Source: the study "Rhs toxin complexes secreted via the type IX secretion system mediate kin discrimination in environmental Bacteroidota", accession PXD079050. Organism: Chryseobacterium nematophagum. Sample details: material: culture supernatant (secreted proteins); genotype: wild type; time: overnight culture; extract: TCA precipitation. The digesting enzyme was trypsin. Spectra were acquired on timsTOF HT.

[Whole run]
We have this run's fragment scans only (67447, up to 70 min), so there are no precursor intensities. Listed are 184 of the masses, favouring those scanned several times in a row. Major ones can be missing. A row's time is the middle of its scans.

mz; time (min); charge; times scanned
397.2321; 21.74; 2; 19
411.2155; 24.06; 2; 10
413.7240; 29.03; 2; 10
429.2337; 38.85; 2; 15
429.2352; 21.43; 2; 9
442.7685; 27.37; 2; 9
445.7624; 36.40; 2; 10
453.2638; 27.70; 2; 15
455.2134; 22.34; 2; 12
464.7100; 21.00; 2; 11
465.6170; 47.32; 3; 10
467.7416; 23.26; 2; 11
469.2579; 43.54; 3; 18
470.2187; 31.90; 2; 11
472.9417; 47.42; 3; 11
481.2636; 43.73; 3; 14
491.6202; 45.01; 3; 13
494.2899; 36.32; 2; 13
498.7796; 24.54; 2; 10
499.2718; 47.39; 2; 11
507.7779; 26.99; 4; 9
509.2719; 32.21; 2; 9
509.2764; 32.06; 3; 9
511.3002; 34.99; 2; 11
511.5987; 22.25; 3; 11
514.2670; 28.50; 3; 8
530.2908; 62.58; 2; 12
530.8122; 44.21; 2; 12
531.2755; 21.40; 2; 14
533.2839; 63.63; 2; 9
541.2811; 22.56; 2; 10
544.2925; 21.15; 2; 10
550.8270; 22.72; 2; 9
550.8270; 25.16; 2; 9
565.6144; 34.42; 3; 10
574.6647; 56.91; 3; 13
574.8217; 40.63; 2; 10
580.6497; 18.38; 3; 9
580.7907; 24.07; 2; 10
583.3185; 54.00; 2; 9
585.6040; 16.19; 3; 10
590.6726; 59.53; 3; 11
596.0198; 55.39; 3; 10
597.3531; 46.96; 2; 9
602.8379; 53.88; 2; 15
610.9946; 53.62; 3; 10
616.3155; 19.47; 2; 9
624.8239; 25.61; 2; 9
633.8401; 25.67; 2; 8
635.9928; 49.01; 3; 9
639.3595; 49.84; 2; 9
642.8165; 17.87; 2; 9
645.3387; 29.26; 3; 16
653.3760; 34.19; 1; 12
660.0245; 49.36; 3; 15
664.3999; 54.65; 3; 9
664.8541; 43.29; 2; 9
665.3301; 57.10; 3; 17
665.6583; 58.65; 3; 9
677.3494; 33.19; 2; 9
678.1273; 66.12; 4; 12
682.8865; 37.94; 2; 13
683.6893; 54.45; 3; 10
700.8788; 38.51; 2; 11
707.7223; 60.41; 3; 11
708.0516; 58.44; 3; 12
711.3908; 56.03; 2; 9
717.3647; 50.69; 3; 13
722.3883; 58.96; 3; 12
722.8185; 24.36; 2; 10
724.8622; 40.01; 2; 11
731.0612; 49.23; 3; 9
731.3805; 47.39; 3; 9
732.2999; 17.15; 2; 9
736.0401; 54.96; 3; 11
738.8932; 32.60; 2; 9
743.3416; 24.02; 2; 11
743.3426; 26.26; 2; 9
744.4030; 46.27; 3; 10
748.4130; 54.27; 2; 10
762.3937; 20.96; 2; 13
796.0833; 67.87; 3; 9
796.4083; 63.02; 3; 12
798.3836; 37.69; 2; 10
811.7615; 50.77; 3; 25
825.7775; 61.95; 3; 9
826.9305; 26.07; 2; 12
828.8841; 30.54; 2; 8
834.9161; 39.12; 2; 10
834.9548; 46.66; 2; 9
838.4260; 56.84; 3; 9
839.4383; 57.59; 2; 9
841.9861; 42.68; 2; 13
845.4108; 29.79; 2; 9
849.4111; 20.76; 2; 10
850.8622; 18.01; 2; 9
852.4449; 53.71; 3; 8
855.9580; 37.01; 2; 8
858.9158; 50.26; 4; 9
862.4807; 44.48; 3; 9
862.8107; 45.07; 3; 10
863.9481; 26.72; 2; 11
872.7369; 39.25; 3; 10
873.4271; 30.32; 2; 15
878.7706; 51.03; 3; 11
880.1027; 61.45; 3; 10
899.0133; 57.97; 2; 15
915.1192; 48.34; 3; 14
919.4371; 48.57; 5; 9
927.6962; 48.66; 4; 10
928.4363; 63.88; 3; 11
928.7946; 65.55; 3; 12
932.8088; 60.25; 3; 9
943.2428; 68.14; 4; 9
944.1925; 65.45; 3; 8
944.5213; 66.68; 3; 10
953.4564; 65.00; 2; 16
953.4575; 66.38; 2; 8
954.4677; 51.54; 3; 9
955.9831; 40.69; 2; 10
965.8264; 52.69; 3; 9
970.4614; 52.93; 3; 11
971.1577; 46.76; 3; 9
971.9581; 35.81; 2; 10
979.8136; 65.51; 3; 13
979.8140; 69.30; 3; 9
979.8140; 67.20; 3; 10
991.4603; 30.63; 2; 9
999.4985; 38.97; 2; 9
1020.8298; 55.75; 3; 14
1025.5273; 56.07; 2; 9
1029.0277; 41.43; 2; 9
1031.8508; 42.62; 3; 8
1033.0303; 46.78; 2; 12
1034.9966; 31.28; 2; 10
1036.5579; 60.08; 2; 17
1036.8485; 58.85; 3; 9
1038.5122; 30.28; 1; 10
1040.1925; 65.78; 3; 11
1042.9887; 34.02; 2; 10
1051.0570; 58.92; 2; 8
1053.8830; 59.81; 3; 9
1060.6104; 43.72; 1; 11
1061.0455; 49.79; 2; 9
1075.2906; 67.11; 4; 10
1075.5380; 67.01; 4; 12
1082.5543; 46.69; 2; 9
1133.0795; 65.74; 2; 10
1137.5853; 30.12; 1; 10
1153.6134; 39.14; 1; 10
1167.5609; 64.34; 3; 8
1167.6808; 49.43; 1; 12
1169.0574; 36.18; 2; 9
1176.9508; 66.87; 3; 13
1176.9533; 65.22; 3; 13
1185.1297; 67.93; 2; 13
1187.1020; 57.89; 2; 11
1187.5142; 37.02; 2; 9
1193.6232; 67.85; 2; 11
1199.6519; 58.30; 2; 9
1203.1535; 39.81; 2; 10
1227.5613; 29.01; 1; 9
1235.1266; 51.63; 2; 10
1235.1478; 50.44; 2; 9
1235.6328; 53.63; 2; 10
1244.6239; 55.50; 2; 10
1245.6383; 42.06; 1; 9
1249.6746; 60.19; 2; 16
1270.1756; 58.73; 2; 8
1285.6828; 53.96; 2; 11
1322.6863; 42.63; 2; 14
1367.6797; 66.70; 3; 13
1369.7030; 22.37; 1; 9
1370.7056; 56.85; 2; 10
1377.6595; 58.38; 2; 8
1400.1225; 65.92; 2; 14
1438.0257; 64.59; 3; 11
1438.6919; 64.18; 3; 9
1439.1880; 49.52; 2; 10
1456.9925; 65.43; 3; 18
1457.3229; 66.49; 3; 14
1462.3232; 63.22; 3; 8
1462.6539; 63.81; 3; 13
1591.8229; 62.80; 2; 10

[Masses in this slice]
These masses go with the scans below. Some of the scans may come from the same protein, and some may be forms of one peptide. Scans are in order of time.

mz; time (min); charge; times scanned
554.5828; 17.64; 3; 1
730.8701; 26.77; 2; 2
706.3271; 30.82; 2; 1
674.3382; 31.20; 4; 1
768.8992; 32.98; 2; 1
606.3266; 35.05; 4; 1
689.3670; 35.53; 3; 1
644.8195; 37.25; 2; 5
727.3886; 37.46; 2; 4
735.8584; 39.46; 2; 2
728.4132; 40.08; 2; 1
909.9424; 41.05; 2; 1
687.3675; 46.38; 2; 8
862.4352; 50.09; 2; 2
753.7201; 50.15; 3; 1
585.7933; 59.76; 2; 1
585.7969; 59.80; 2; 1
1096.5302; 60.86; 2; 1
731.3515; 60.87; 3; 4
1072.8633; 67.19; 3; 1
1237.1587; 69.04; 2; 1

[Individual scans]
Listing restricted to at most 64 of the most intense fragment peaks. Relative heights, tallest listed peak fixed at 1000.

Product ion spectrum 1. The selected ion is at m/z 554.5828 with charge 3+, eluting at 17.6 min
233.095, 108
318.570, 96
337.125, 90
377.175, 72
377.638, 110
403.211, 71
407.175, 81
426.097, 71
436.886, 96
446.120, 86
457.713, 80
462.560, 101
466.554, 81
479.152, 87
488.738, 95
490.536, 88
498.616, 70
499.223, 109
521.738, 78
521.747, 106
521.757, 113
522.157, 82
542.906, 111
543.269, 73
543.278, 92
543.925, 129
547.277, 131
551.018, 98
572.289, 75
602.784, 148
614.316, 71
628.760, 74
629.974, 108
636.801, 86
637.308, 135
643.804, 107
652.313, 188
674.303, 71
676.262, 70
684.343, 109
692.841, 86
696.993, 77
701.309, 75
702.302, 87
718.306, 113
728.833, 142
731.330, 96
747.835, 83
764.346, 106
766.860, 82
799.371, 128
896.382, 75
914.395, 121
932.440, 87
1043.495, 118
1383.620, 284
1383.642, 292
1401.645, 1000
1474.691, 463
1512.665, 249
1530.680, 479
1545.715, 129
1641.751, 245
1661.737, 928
Likeliest peptide: MEEMVKDDHDREK
Confidence: 99%
From: SH3 domain-containing protein (D1632_14815, A0A3M7LBD4)
Peak assignments: 547.277: y4; 684.343: y5; 799.371: y6; 914.395: y7; 521.747: y8 2+; 636.801: y10 2+; 1401.645: y11; 1530.680: y12; 896.382: y7-H2O; 1383.642: y11-H2O; 1512.665: y12-H2O; 233.095: a2

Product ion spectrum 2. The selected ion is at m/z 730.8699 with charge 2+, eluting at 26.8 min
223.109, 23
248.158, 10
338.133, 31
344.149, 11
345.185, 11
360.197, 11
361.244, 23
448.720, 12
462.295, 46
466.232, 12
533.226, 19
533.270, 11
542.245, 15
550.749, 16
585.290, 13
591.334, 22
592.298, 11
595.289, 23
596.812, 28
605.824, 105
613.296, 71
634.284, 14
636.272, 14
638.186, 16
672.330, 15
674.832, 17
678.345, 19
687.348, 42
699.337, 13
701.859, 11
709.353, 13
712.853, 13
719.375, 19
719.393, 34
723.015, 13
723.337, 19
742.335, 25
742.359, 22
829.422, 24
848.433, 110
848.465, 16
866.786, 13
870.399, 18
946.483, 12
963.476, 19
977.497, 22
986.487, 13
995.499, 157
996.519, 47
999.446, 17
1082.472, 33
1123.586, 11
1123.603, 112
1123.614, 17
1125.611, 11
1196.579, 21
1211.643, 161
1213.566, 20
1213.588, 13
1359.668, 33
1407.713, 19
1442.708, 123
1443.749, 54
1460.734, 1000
Likeliest peptide: SYSKFEQETLTK
Confidence: 99%
From: LemA family protein (D1632_05075, A0A3M7LE24)
Peak assignments: 248.158: y2; 361.244: y3; 462.295: y4; 591.334: y5; 719.393: y6; 360.197: y6 2+; 848.433: y7; 995.499: y8; 1123.603: y9; 605.824: y10 2+; 687.348: y11 2+; 338.133: b3; 466.232: b4; 613.296: b5; 742.335: b6; 870.399: b7; 999.446: b8; 550.749: b9 2+; 1213.566: b10; 977.497: y8-H2O; 596.812: y10-H2O 2+; 678.345: y11-H2O 2+; 595.289: b5-H2O; 1082.472: b9-H2O; 542.245: b9-NH3 2+; 223.109: a2; 533.270: internal-KFEQ

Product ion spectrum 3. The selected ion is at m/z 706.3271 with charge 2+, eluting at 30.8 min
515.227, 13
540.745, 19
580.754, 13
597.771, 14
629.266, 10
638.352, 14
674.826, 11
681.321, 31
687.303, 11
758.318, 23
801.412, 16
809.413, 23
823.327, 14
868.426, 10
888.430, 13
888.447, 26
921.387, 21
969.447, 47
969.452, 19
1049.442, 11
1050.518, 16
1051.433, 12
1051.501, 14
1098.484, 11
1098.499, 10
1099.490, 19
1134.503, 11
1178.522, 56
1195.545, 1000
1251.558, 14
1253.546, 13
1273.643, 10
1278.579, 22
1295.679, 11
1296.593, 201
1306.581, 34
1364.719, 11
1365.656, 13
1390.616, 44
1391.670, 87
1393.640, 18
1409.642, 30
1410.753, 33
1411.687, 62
Likeliest peptide: SADSYSYSLYQK
Confidence: 90%
From: Histidine biosynthesis bifunctional protein HisIE (hisI, A0A3M7LBF5)
Peak assignments: 638.352: y5; 801.412: y6; 888.447: y7; 1051.501: y8; 1253.546: y10; 1306.581: y11-H2O

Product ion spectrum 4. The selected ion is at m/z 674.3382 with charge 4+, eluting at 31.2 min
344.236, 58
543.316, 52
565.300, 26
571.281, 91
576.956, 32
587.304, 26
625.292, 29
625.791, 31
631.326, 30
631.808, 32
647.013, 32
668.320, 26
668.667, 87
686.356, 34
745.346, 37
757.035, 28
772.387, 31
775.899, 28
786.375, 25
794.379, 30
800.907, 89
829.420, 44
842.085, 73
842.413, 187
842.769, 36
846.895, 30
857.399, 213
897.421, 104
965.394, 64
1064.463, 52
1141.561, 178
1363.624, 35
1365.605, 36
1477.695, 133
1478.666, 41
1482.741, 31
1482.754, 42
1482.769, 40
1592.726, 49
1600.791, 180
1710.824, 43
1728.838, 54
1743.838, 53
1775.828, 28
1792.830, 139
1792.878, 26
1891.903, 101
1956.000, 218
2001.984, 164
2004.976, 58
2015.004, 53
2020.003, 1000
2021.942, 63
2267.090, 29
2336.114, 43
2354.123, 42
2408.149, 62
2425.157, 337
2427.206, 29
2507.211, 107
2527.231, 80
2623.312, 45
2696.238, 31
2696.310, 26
Likeliest peptide: AVVASDHATVNFGEDHELNYHLKK
Confidence: 90%
From: Large ribosomal subunit protein bL21 (rplU, A0A3M7LDR0)
Peak assignments: 1482.741: y12; 1743.838: y14; 2015.004: y17; 2267.090: y19; 2354.123: y20; 2425.157: y21; 842.085: y22 3+; 2623.312: y23; 2336.114: y20-H2O; 2408.149: y21-NH3; 2507.211: y22-NH3; 842.413: y22 3+ isotope
Probably mixed in: KVTVDINGKVETDM[Oxidation]YYK [z=3] - 543.316: b5; 965.394: y7; 1064.463: y8; 1363.624: y11

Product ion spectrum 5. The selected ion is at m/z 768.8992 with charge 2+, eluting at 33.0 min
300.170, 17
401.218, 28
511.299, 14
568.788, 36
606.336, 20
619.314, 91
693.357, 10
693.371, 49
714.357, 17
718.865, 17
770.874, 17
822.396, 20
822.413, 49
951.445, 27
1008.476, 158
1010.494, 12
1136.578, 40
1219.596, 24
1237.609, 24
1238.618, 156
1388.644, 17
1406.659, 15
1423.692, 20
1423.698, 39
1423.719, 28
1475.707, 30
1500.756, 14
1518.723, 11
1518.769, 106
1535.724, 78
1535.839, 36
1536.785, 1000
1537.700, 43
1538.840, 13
Likeliest peptide: LWTKGEESGNFLR
Confidence: 99%
From: Histidine biosynthesis bifunctional protein HisIE (hisI, A0A3M7LBF5)
Peak assignments: 606.336: y5; 693.371: y6; 822.413: y7; 951.445: y8; 1008.476: y9; 1136.578: y10; 568.788: y10 2+; 1237.609: y11; 619.314: y11 2+; 1423.698: y12; 300.170: b2; 401.218: b3; 1219.596: y11-H2O; 1406.659: y12-NH3; 511.299: b4-H2O; 1536.785: prec

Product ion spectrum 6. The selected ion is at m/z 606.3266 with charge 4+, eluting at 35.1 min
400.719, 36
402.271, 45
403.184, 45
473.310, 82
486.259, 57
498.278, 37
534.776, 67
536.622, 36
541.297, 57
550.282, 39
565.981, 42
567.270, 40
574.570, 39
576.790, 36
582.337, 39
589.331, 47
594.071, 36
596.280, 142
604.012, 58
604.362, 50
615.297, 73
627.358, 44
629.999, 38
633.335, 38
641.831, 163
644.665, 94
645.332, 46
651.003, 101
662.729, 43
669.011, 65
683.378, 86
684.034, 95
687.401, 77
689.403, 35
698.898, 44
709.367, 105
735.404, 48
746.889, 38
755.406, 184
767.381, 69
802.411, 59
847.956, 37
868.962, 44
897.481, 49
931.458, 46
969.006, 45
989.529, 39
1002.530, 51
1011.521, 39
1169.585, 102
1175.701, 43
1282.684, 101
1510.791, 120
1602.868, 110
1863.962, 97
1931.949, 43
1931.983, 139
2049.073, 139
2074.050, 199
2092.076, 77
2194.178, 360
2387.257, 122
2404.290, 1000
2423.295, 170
Likeliest peptide: EVKEELGKNILTHEDVDAAIAK
Confidence: 99%
From: Large ribosomal subunit protein bL21 (rplU, A0A3M7LDR0)
Peak assignments: 402.271: y4; 473.310: y5; 687.401: y7; 931.458: y9; 534.776: y10 2+; 1169.585: y11; 1282.684: y12; 641.831: y12 2+; 755.406: y14 2+; 847.956: y16 2+; 969.006: y18 2+; 2194.178: y20; 486.259: b4; 615.297: b5; 627.358: b11 2+; 2092.076: b19; 576.790: y11-NH3 2+; 746.889: y14-NH3 2+; 2049.073: y19-NH3; 767.381: b7-H2O; 1602.868: b14-H2O; 802.411: b14-NH3 2+; 1931.983: b17-H2O; 2074.050: b19-H2O

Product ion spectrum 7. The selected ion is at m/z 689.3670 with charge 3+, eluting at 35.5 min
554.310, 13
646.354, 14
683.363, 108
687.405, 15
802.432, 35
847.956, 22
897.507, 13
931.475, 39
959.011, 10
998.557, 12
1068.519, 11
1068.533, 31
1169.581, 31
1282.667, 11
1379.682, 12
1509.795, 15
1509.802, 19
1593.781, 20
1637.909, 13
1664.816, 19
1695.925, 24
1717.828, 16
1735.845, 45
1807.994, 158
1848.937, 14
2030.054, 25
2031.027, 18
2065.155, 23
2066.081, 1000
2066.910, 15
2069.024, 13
Compared with scan 6, the neutral mass is about 356.20 Da lighter. The peaks in common include scan 6's y7, y9, y11, y12 and y16 2+. Moved by the same mass: scan 6's b19 to 1735.845 (b16 here).
Likeliest peptide: EELGKNILTHEDVDAAIAK
Confidence: 99%
From: Large ribosomal subunit protein bL21 (rplU, A0A3M7LDR0)
Peak assignments: 687.405: y7; 802.432: y8; 931.475: y9; 1068.533: y10; 1169.581: y11; 1282.667: y12; 1509.795: y14; 847.956: y16 2+; 1807.994: y17; 646.354: y18 3+; 897.507: b8; 998.557: b9; 1379.682: b12; 1593.781: b14; 1664.816: b15; 1735.845: b16; 1848.937: b17; 1717.828: b16-H2O; 683.363: prec-H2O 3+; 2066.081: prec

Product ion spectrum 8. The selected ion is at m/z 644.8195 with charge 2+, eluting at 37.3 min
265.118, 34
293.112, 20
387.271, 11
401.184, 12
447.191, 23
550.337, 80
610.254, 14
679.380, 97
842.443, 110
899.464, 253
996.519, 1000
Likeliest peptide: no reliable match

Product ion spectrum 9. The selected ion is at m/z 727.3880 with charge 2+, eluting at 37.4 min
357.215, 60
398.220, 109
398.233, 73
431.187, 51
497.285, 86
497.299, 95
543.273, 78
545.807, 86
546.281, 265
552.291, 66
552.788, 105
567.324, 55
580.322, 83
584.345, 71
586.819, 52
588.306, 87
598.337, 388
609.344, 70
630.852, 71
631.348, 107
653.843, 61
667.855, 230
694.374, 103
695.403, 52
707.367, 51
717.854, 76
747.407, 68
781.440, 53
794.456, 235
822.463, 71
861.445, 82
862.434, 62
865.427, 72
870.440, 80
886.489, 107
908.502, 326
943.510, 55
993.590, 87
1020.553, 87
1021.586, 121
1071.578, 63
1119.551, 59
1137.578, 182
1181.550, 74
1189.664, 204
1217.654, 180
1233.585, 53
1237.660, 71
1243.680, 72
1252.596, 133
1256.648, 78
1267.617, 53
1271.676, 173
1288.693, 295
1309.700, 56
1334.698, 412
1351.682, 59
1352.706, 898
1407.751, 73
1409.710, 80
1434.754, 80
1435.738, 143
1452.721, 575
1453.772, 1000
Likeliest peptide: unassigned

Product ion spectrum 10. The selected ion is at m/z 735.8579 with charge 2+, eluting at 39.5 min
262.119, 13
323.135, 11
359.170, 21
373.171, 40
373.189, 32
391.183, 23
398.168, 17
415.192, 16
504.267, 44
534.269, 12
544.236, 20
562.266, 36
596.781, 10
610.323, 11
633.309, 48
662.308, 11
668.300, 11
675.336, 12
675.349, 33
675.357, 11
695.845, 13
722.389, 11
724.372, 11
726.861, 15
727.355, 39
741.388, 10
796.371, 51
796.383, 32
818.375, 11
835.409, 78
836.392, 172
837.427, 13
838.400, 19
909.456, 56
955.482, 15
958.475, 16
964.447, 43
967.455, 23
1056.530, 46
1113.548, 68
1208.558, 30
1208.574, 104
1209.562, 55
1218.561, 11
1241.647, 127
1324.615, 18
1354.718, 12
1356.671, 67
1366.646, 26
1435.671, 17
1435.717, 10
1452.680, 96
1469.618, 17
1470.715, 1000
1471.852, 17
Likeliest peptide: NDKGFLYELEDK
Confidence: 99%
From: Histidine biosynthesis bifunctional protein HisIE (hisI, A0A3M7LBF5)
Peak assignments: 391.183: y3; 504.267: y4; 633.309: y5; 796.371: y6; 909.456: y7; 1056.530: y8; 1113.548: y9; 1241.647: y10; 1356.671: y11; 415.192: b4; 562.266: b5; 675.349: b6; 838.400: b7; 967.455: b8; 1209.562: b10; 1324.615: b11; 373.171: y3-H2O; 398.168: b4-NH3; 596.781: b10-NH3 2+; 534.269: a5; 726.861: prec-H2O 2+; 727.355: prec-NH3 2+; 1470.715: prec

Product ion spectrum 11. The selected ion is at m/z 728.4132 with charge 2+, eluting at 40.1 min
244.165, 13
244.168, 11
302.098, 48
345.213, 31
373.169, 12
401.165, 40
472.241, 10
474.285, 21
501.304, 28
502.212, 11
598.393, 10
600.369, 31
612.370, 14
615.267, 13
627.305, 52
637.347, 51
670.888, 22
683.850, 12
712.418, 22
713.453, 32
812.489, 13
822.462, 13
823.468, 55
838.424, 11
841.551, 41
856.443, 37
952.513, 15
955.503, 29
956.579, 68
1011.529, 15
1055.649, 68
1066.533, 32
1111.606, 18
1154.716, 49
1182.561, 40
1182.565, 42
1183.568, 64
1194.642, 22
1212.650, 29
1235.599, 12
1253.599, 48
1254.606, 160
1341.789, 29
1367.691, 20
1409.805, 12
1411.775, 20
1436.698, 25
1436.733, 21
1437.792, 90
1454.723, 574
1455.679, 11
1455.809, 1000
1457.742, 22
Likeliest peptide: N[Deamidated]GEVVDKLVGVTPK
Confidence: 98%
From: Thioredoxin (trxA, A0A3M7L998)
Peak assignments: 244.165: y2; 345.213: y3; 501.304: y5; 600.369: y6; 713.453: y7; 841.551: y8; 956.579: y9; 1055.649: y10; 1154.716: y11; 670.888: y13 2+; 302.098: b3; 401.165: b4; 615.267: b6; 856.443: b8; 955.503: b9; 1111.606: b11; 1212.650: b12; 838.424: b8-H2O; 1194.642: b12-H2O; 373.169: a4; 1455.809: prec

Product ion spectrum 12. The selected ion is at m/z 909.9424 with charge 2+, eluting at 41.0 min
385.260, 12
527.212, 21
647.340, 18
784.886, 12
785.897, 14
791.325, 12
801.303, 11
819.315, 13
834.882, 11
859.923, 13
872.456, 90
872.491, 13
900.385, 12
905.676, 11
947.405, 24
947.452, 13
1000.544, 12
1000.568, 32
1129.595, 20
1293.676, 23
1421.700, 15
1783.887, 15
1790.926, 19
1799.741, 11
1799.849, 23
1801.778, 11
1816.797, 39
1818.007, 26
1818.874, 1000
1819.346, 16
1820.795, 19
Likeliest peptide: YSFEYEKPNEFPLR
Confidence: 99%
From: RHS repeat protein (D1632_08340, A0A3M7LBP5)
Peak assignments: 872.456: y7; 1129.595: y9; 1421.700: y11; 784.886: y12 2+; 527.212: b4; 819.315: b6; 947.405: b7; 801.303: b6-H2O; 791.325: a6

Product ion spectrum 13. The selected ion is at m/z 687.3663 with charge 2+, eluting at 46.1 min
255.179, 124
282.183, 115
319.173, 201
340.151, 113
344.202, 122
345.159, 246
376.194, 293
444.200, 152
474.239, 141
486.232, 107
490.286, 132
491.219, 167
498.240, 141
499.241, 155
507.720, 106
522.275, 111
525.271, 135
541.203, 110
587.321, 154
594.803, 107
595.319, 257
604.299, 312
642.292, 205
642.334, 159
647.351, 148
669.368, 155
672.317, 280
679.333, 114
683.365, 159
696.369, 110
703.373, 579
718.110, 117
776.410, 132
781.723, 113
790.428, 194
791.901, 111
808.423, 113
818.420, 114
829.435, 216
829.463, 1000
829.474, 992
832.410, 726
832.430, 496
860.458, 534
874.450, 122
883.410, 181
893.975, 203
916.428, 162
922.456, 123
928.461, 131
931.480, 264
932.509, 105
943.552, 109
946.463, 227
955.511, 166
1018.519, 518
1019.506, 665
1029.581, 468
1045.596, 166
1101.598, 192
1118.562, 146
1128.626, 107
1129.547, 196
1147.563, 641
Likeliest peptide: NMVSIPLETEIK
Confidence: 90%
From: RHS repeat protein (D1632_08340, A0A3M7LBP5)
Peak assignments: 490.286: y4; 829.463: y7; 1029.581: y9; 345.159: b3; 642.334: b6
Probably mixed in: NIESVEVIDGSGR [z=2] - 319.173: y3; 376.194: y4; 491.219: y5; 672.317: b6; 703.373: y7; 832.410: y8; 931.480: y9; 1018.519: y10; 1147.563: y11

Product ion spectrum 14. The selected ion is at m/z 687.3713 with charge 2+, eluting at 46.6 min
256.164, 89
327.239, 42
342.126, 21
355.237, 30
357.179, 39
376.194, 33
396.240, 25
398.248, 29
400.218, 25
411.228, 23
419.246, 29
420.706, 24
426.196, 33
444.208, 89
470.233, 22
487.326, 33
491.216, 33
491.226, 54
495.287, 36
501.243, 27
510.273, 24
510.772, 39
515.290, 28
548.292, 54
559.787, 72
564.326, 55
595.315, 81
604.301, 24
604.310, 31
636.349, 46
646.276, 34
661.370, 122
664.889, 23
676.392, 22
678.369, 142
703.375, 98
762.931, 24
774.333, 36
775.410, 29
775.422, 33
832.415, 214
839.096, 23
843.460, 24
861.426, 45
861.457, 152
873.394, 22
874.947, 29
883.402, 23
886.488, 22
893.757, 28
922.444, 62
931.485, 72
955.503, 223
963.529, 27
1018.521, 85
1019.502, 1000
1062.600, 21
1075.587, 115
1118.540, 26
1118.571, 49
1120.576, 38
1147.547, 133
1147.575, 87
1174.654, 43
Likeliest peptide: QAVTIAEIEPFR
Confidence: 99%
From: 3-hydroxy-3-methylglutaryl coenzyme A reductase (D1632_16765, A0A3M7L5U3)
Peak assignments: 419.246: y3; 548.292: y4; 661.370: y5; 861.457: y7; 1075.587: y9; 1174.654: y10; 400.218: b4; 955.503: b9; 495.287: b5-H2O; 678.369: prec-H2O 2+
Probably mixed in: NIESVEVIDGSGR [z=2] - 357.179: b3; 376.194: y4; 491.226: y5; 604.310: y6; 703.375: y7; 931.485: y9; 1018.521: y10; 1147.575: y11

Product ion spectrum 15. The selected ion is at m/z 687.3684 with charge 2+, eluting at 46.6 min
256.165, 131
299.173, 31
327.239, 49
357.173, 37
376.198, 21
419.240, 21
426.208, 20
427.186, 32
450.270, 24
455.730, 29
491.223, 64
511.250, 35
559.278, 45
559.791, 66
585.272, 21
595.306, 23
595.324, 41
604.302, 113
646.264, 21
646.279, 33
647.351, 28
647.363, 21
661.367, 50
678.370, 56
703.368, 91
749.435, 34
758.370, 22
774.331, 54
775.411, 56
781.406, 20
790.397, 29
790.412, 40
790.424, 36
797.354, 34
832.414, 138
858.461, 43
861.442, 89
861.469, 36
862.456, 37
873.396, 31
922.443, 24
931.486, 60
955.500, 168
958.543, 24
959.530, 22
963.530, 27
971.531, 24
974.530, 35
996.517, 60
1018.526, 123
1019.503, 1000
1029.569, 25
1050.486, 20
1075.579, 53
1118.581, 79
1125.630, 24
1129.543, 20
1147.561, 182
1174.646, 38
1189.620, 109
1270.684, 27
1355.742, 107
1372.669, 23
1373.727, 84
Same precursor as scan 14 and at about the same time. Recurring here: that scan's b9, y3, y5, y7, y9 and y10.
Likeliest peptide: QAVTIAEIEPFR
Confidence: 90%
From: 3-hydroxy-3-methylglutaryl coenzyme A reductase (D1632_16765, A0A3M7L5U3)
Peak assignments: 419.240: y3; 661.367: y5; 790.412: y6; 861.442: y7; 974.530: y8; 1075.579: y9; 1174.646: y10; 299.173: b3; 955.500: b9; 678.370: prec-H2O 2+
Probably mixed in: NIESVEVIDGSGR [z=2] - 491.223: y5; 604.302: y6; 703.368: y7; 832.414: y8; 931.486: y9; 1147.561: y11

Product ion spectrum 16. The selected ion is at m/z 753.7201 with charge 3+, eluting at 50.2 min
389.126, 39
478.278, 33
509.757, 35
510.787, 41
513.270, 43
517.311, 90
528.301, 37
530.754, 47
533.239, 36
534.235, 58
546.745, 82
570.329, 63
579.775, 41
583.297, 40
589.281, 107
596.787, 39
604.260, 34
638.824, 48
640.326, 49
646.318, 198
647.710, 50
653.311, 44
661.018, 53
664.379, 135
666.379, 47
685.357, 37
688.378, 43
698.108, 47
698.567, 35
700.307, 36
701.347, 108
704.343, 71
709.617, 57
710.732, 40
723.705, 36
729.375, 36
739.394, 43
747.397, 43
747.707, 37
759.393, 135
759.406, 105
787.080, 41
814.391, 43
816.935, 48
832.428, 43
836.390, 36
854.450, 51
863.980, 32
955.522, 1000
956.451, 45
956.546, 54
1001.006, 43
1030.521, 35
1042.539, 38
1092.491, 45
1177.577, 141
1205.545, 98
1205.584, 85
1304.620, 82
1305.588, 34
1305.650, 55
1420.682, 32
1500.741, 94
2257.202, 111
Likeliest peptide: MNINFDKGDGLVPVIIQDDR
Confidence: 90%
From: Histidine biosynthesis bifunctional protein HisIE (hisI, A0A3M7LBF5)
Peak assignments: 533.239: y4; 646.318: y5; 759.406: y6; 955.522: y8; 1092.491: b10; 546.745: b10 2+; 1205.545: b11; 1304.620: b12; 701.347: b13 2+; 1500.741: b14; 863.980: b16 2+; 1177.577: a11; 747.707: prec-H2O 3+

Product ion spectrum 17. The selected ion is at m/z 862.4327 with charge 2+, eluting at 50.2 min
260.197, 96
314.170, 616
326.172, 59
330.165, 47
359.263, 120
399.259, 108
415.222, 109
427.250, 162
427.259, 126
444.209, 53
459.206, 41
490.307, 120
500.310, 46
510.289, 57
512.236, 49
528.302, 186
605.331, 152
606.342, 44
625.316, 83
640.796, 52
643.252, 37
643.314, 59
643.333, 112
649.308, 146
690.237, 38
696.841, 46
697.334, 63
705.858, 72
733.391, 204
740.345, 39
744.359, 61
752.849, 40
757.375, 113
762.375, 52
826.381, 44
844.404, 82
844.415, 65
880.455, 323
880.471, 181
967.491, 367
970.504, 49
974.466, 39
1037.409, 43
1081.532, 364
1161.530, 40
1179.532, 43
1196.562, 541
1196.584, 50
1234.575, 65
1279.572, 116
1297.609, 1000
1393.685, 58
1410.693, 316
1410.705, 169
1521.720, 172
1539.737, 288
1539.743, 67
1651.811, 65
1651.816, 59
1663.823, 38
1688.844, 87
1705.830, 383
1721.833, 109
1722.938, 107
Likeliest peptide: ALEITDNSFQDMVLK
Confidence: 99%
From: Thioredoxin (trxA, A0A3M7L998)
Peak assignments: 260.197: y2; 359.263: y3; 490.307: y4; 605.331: y5; 733.391: y6; 880.455: y7; 967.491: y8; 1081.532: y9; 1196.562: y10; 1297.609: y11; 649.308: y11 2+; 1410.693: y12; 705.858: y12 2+; 1539.737: y13; 314.170: b3; 427.259: b4; 528.302: b5; 643.333: b6; 757.375: b7; 844.404: b8; 1179.532: y10-NH3; 640.796: y11-NH3 2+; 696.841: y12-H2O 2+; 697.334: y12-NH3 2+; 1521.720: y13-H2O; 510.289: b5-H2O; 625.316: b6-H2O; 740.345: b7-NH3; 399.259: a4; 500.310: a5; 330.165: internal-ITD; 444.209: internal-ITDN; 459.206: internal-EITD

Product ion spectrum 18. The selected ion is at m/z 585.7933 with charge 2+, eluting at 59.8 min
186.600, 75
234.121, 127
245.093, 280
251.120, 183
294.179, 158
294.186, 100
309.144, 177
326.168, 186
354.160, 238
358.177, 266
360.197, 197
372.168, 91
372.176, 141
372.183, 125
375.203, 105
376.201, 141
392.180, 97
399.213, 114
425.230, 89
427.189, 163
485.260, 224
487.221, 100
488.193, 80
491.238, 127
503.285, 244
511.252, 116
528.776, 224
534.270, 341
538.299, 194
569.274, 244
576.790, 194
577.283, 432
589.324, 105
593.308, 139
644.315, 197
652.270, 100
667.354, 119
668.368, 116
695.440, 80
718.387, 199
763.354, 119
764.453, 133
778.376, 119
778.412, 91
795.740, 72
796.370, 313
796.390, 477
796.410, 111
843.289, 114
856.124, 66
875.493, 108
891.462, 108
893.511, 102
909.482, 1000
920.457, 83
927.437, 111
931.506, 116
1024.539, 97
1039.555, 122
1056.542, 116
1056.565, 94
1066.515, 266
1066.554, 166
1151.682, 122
Likeliest peptide: NFLEELMFK
Confidence: 99%
From: RHS repeat protein (D1632_08340, A0A3M7LBP5)
Peak assignments: 294.179: y2; 425.230: y3; 538.299: y4; 667.354: y5; 796.390: y6; 909.482: y7; 1056.542: y8; 528.776: y8 2+; 375.203: b3; 778.376: y6-H2O; 891.462: y7-H2O; 245.093: b2-NH3; 358.177: b3-NH3; 487.221: b4-NH3; 234.121: a2; 576.790: prec-H2O 2+; 577.283: prec-NH3 2+; 372.176: internal-LEE; 485.260: internal-LEEL

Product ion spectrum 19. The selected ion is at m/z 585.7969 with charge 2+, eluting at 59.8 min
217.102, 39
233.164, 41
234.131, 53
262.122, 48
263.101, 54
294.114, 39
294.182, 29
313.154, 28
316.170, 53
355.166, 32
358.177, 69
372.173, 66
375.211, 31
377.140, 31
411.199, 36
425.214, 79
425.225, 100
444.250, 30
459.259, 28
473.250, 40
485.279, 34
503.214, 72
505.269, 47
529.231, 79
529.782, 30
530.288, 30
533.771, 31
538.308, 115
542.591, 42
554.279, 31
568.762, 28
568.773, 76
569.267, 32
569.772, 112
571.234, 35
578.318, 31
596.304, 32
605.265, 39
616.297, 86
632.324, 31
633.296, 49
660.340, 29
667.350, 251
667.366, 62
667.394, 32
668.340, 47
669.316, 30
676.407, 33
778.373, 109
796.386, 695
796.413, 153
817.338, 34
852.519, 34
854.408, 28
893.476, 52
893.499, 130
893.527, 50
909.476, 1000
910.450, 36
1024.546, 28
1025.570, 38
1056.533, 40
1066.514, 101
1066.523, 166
Same precursor as scan 18 and at about the same time. The peaks in common include that scan's y2, y3, y4, y5, y6, y7 and y8.
Likeliest peptide: NFLEELMFK
Confidence: 99%
From: RHS repeat protein (D1632_08340, A0A3M7LBP5)
Peak assignments: 294.182: y2; 425.225: y3; 538.308: y4; 667.350: y5; 796.386: y6; 909.476: y7; 1056.533: y8; 262.122: b2; 633.296: b5; 778.373: y6-H2O; 358.177: b3-NH3

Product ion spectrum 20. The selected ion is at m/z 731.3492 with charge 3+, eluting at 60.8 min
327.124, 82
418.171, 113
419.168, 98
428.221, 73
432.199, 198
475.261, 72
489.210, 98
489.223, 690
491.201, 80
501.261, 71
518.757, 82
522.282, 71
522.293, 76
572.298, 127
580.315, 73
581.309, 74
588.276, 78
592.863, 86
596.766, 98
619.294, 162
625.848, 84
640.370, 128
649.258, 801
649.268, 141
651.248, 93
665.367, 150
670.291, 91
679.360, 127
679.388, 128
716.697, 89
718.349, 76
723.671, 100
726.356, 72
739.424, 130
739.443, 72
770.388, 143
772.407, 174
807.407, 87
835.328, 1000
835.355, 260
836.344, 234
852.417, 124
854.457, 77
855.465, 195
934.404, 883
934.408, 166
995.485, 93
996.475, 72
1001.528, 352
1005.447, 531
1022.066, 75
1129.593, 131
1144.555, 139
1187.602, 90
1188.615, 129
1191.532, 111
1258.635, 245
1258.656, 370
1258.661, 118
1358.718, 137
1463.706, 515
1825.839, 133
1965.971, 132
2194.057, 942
Likeliest peptide: SDKPVLVDFWAVWC[Carbamidomethyl]GPC[Carbamidomethyl]R
Confidence: 99%
From: Thioredoxin (trxA, A0A3M7L998)
Peak assignments: 432.199: y3; 489.223: y4; 649.258: y5; 835.328: y6; 418.171: y6 2+; 934.404: y7; 1005.447: y8; 1191.532: y9; 995.485: y16 2+; 428.221: b4; 640.370: b6; 739.443: b7; 854.457: b8; 1001.528: b9; 501.261: b9 2+; 1187.602: b10; 1258.656: b11; 679.360: b12 2+; 772.407: b13 2+; 852.417: b14 2+; 1188.615: b10 isotope

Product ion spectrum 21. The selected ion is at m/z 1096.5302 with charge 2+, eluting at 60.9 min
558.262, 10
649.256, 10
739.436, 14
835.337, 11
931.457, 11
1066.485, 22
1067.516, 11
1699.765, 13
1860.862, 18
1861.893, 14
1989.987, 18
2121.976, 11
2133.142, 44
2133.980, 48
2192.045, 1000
The same neutral mass as scan 20, in a different charge state and at about the same time. Recurring here: scan 20's b7, y5 and y6.
Likeliest peptide: SDKPVLVDFWAVWC[Carbamidomethyl]GPC[Carbamidomethyl]R
Confidence: 90%
From: Thioredoxin (trxA, A0A3M7L998)
Peak assignments: 649.256: y5; 835.337: y6; 1861.893: y15; 931.457: y15 2+; 1989.987: y16; 739.436: b7; 2192.045: prec

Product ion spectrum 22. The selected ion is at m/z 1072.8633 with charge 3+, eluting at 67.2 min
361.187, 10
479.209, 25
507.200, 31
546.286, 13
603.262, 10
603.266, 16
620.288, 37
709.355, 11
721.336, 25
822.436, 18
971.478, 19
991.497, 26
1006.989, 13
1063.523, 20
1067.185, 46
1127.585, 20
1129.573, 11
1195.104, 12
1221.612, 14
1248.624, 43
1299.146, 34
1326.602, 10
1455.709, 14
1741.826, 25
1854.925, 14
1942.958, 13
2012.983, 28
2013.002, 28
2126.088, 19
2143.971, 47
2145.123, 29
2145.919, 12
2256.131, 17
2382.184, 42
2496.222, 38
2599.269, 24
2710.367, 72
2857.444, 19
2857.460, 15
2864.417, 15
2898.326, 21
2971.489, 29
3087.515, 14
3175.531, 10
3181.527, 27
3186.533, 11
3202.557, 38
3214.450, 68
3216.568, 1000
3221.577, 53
Likeliest peptide: MNNFLTNQQIASLVDAIQSAEEHSTGEIR
Confidence: 90%
From: TPM domain-containing protein (D1632_05070, A0A3M7LC33)
Peak assignments: 1741.826: y16; 1854.925: y17; 971.478: y18 2+; 2012.983: y19; 1006.989: y19 2+; 2126.088: y20; 1063.523: y20 2+; 1127.585: y21 2+; 2382.184: y22; 2496.222: y23; 1248.624: y23 2+; 1299.146: y24 2+; 2710.367: y25; 2857.444: y26; 2971.489: y27; 507.200: b4; 620.288: b5; 721.336: b6; 1326.602: y12-NH3; 603.262: b5-NH3; 479.209: a4; 1067.185: prec-NH3 3+; 3216.568: prec

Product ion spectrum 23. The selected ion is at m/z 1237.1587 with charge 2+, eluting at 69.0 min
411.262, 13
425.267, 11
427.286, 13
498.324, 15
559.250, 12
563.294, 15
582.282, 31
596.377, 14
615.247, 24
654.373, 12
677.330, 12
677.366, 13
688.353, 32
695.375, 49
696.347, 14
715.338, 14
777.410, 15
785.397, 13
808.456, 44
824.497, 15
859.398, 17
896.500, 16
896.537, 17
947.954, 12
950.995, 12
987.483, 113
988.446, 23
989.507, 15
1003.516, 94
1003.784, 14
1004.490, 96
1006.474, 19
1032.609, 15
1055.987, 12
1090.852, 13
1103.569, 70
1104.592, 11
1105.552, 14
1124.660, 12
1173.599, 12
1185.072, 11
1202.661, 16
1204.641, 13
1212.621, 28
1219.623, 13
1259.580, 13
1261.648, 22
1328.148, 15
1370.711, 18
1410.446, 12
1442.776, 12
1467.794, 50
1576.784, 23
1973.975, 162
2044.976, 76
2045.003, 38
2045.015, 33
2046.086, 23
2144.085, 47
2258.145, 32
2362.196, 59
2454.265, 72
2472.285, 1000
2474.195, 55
Likeliest peptide: unassigned

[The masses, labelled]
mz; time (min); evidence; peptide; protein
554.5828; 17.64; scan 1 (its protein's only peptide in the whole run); MEEMVKDDHDREK; SH3 domain-containing protein (A0A3M7LBD4) (rests on one peptide)
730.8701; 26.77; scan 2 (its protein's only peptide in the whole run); SYSKFEQETLTK; LemA family protein (A0A3M7LE24) (rests on one peptide)
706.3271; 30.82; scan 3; SADSYSYSLYQK; hisI
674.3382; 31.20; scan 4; AVVASDHATVNFGEDHELNYHLKK; rplU
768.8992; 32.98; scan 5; LWTKGEESGNFLR; hisI
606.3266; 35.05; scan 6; EVKEELGKNILTHEDVDAAIAK; rplU
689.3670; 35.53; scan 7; EELGKNILTHEDVDAAIAK; rplU
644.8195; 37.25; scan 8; unknown; -
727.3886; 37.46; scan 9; unknown; -
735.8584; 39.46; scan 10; NDKGFLYELEDK; hisI
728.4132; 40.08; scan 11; N[Deamidated]GEVVDKLVGVTPK; trxA
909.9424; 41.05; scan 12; YSFEYEKPNEFPLR; RHS repeat protein (A0A3M7LBP5)
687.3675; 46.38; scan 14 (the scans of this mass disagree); QAVTIAEIEPFR; 3-hydroxy-3-methylglutaryl coenzyme A reductase (A0A3M7L5U3)
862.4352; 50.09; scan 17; ALEITDNSFQDMVLK; trxA
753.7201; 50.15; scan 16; MNINFDKGDGLVPVIIQDDR; hisI
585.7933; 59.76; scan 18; NFLEELMFK; RHS repeat protein (A0A3M7LBP5)
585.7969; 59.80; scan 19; NFLEELMFK; RHS repeat protein (A0A3M7LBP5)
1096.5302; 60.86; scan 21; SDKPVLVDFWAVWC[Carbamidomethyl]GPC[Carbamidomethyl]R; trxA
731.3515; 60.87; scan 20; SDKPVLVDFWAVWC[Carbamidomethyl]GPC[Carbamidomethyl]R; trxA
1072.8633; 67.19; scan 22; MNNFLTNQQIASLVDAIQSAEEHSTGEIR; TPM domain-containing protein (A0A3M7LC33)
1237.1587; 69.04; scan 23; unknown; -

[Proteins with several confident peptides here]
- Scans 3, 5, 10 and 16: 4 peptides of Histidine biosynthesis bifunctional protein HisIE (hisI, A0A3M7LBF5). These scans cover residues 1-20, 54-66, 102-113 and 122-133 of its 195 residues.
- Scans 4, 6 and 7: 3 peptides of Large ribosomal subunit protein bL21 (rplU, A0A3M7LDR0). These scans cover residues 117-140 and 159-180 of its 190 residues.
- Scans 11, 17, 20 and 21: 3 peptides of Thioredoxin (trxA, A0A3M7L998). These scans cover residues 2-34 and 81-94 of its 105 residues.
- Scans 12, 13, 18 and 19: 3 peptides of RHS repeat protein (D1632_08340, A0A3M7LBP5). These scans cover residues 378-386, 392-405 and 935-946 of its 1136 residues.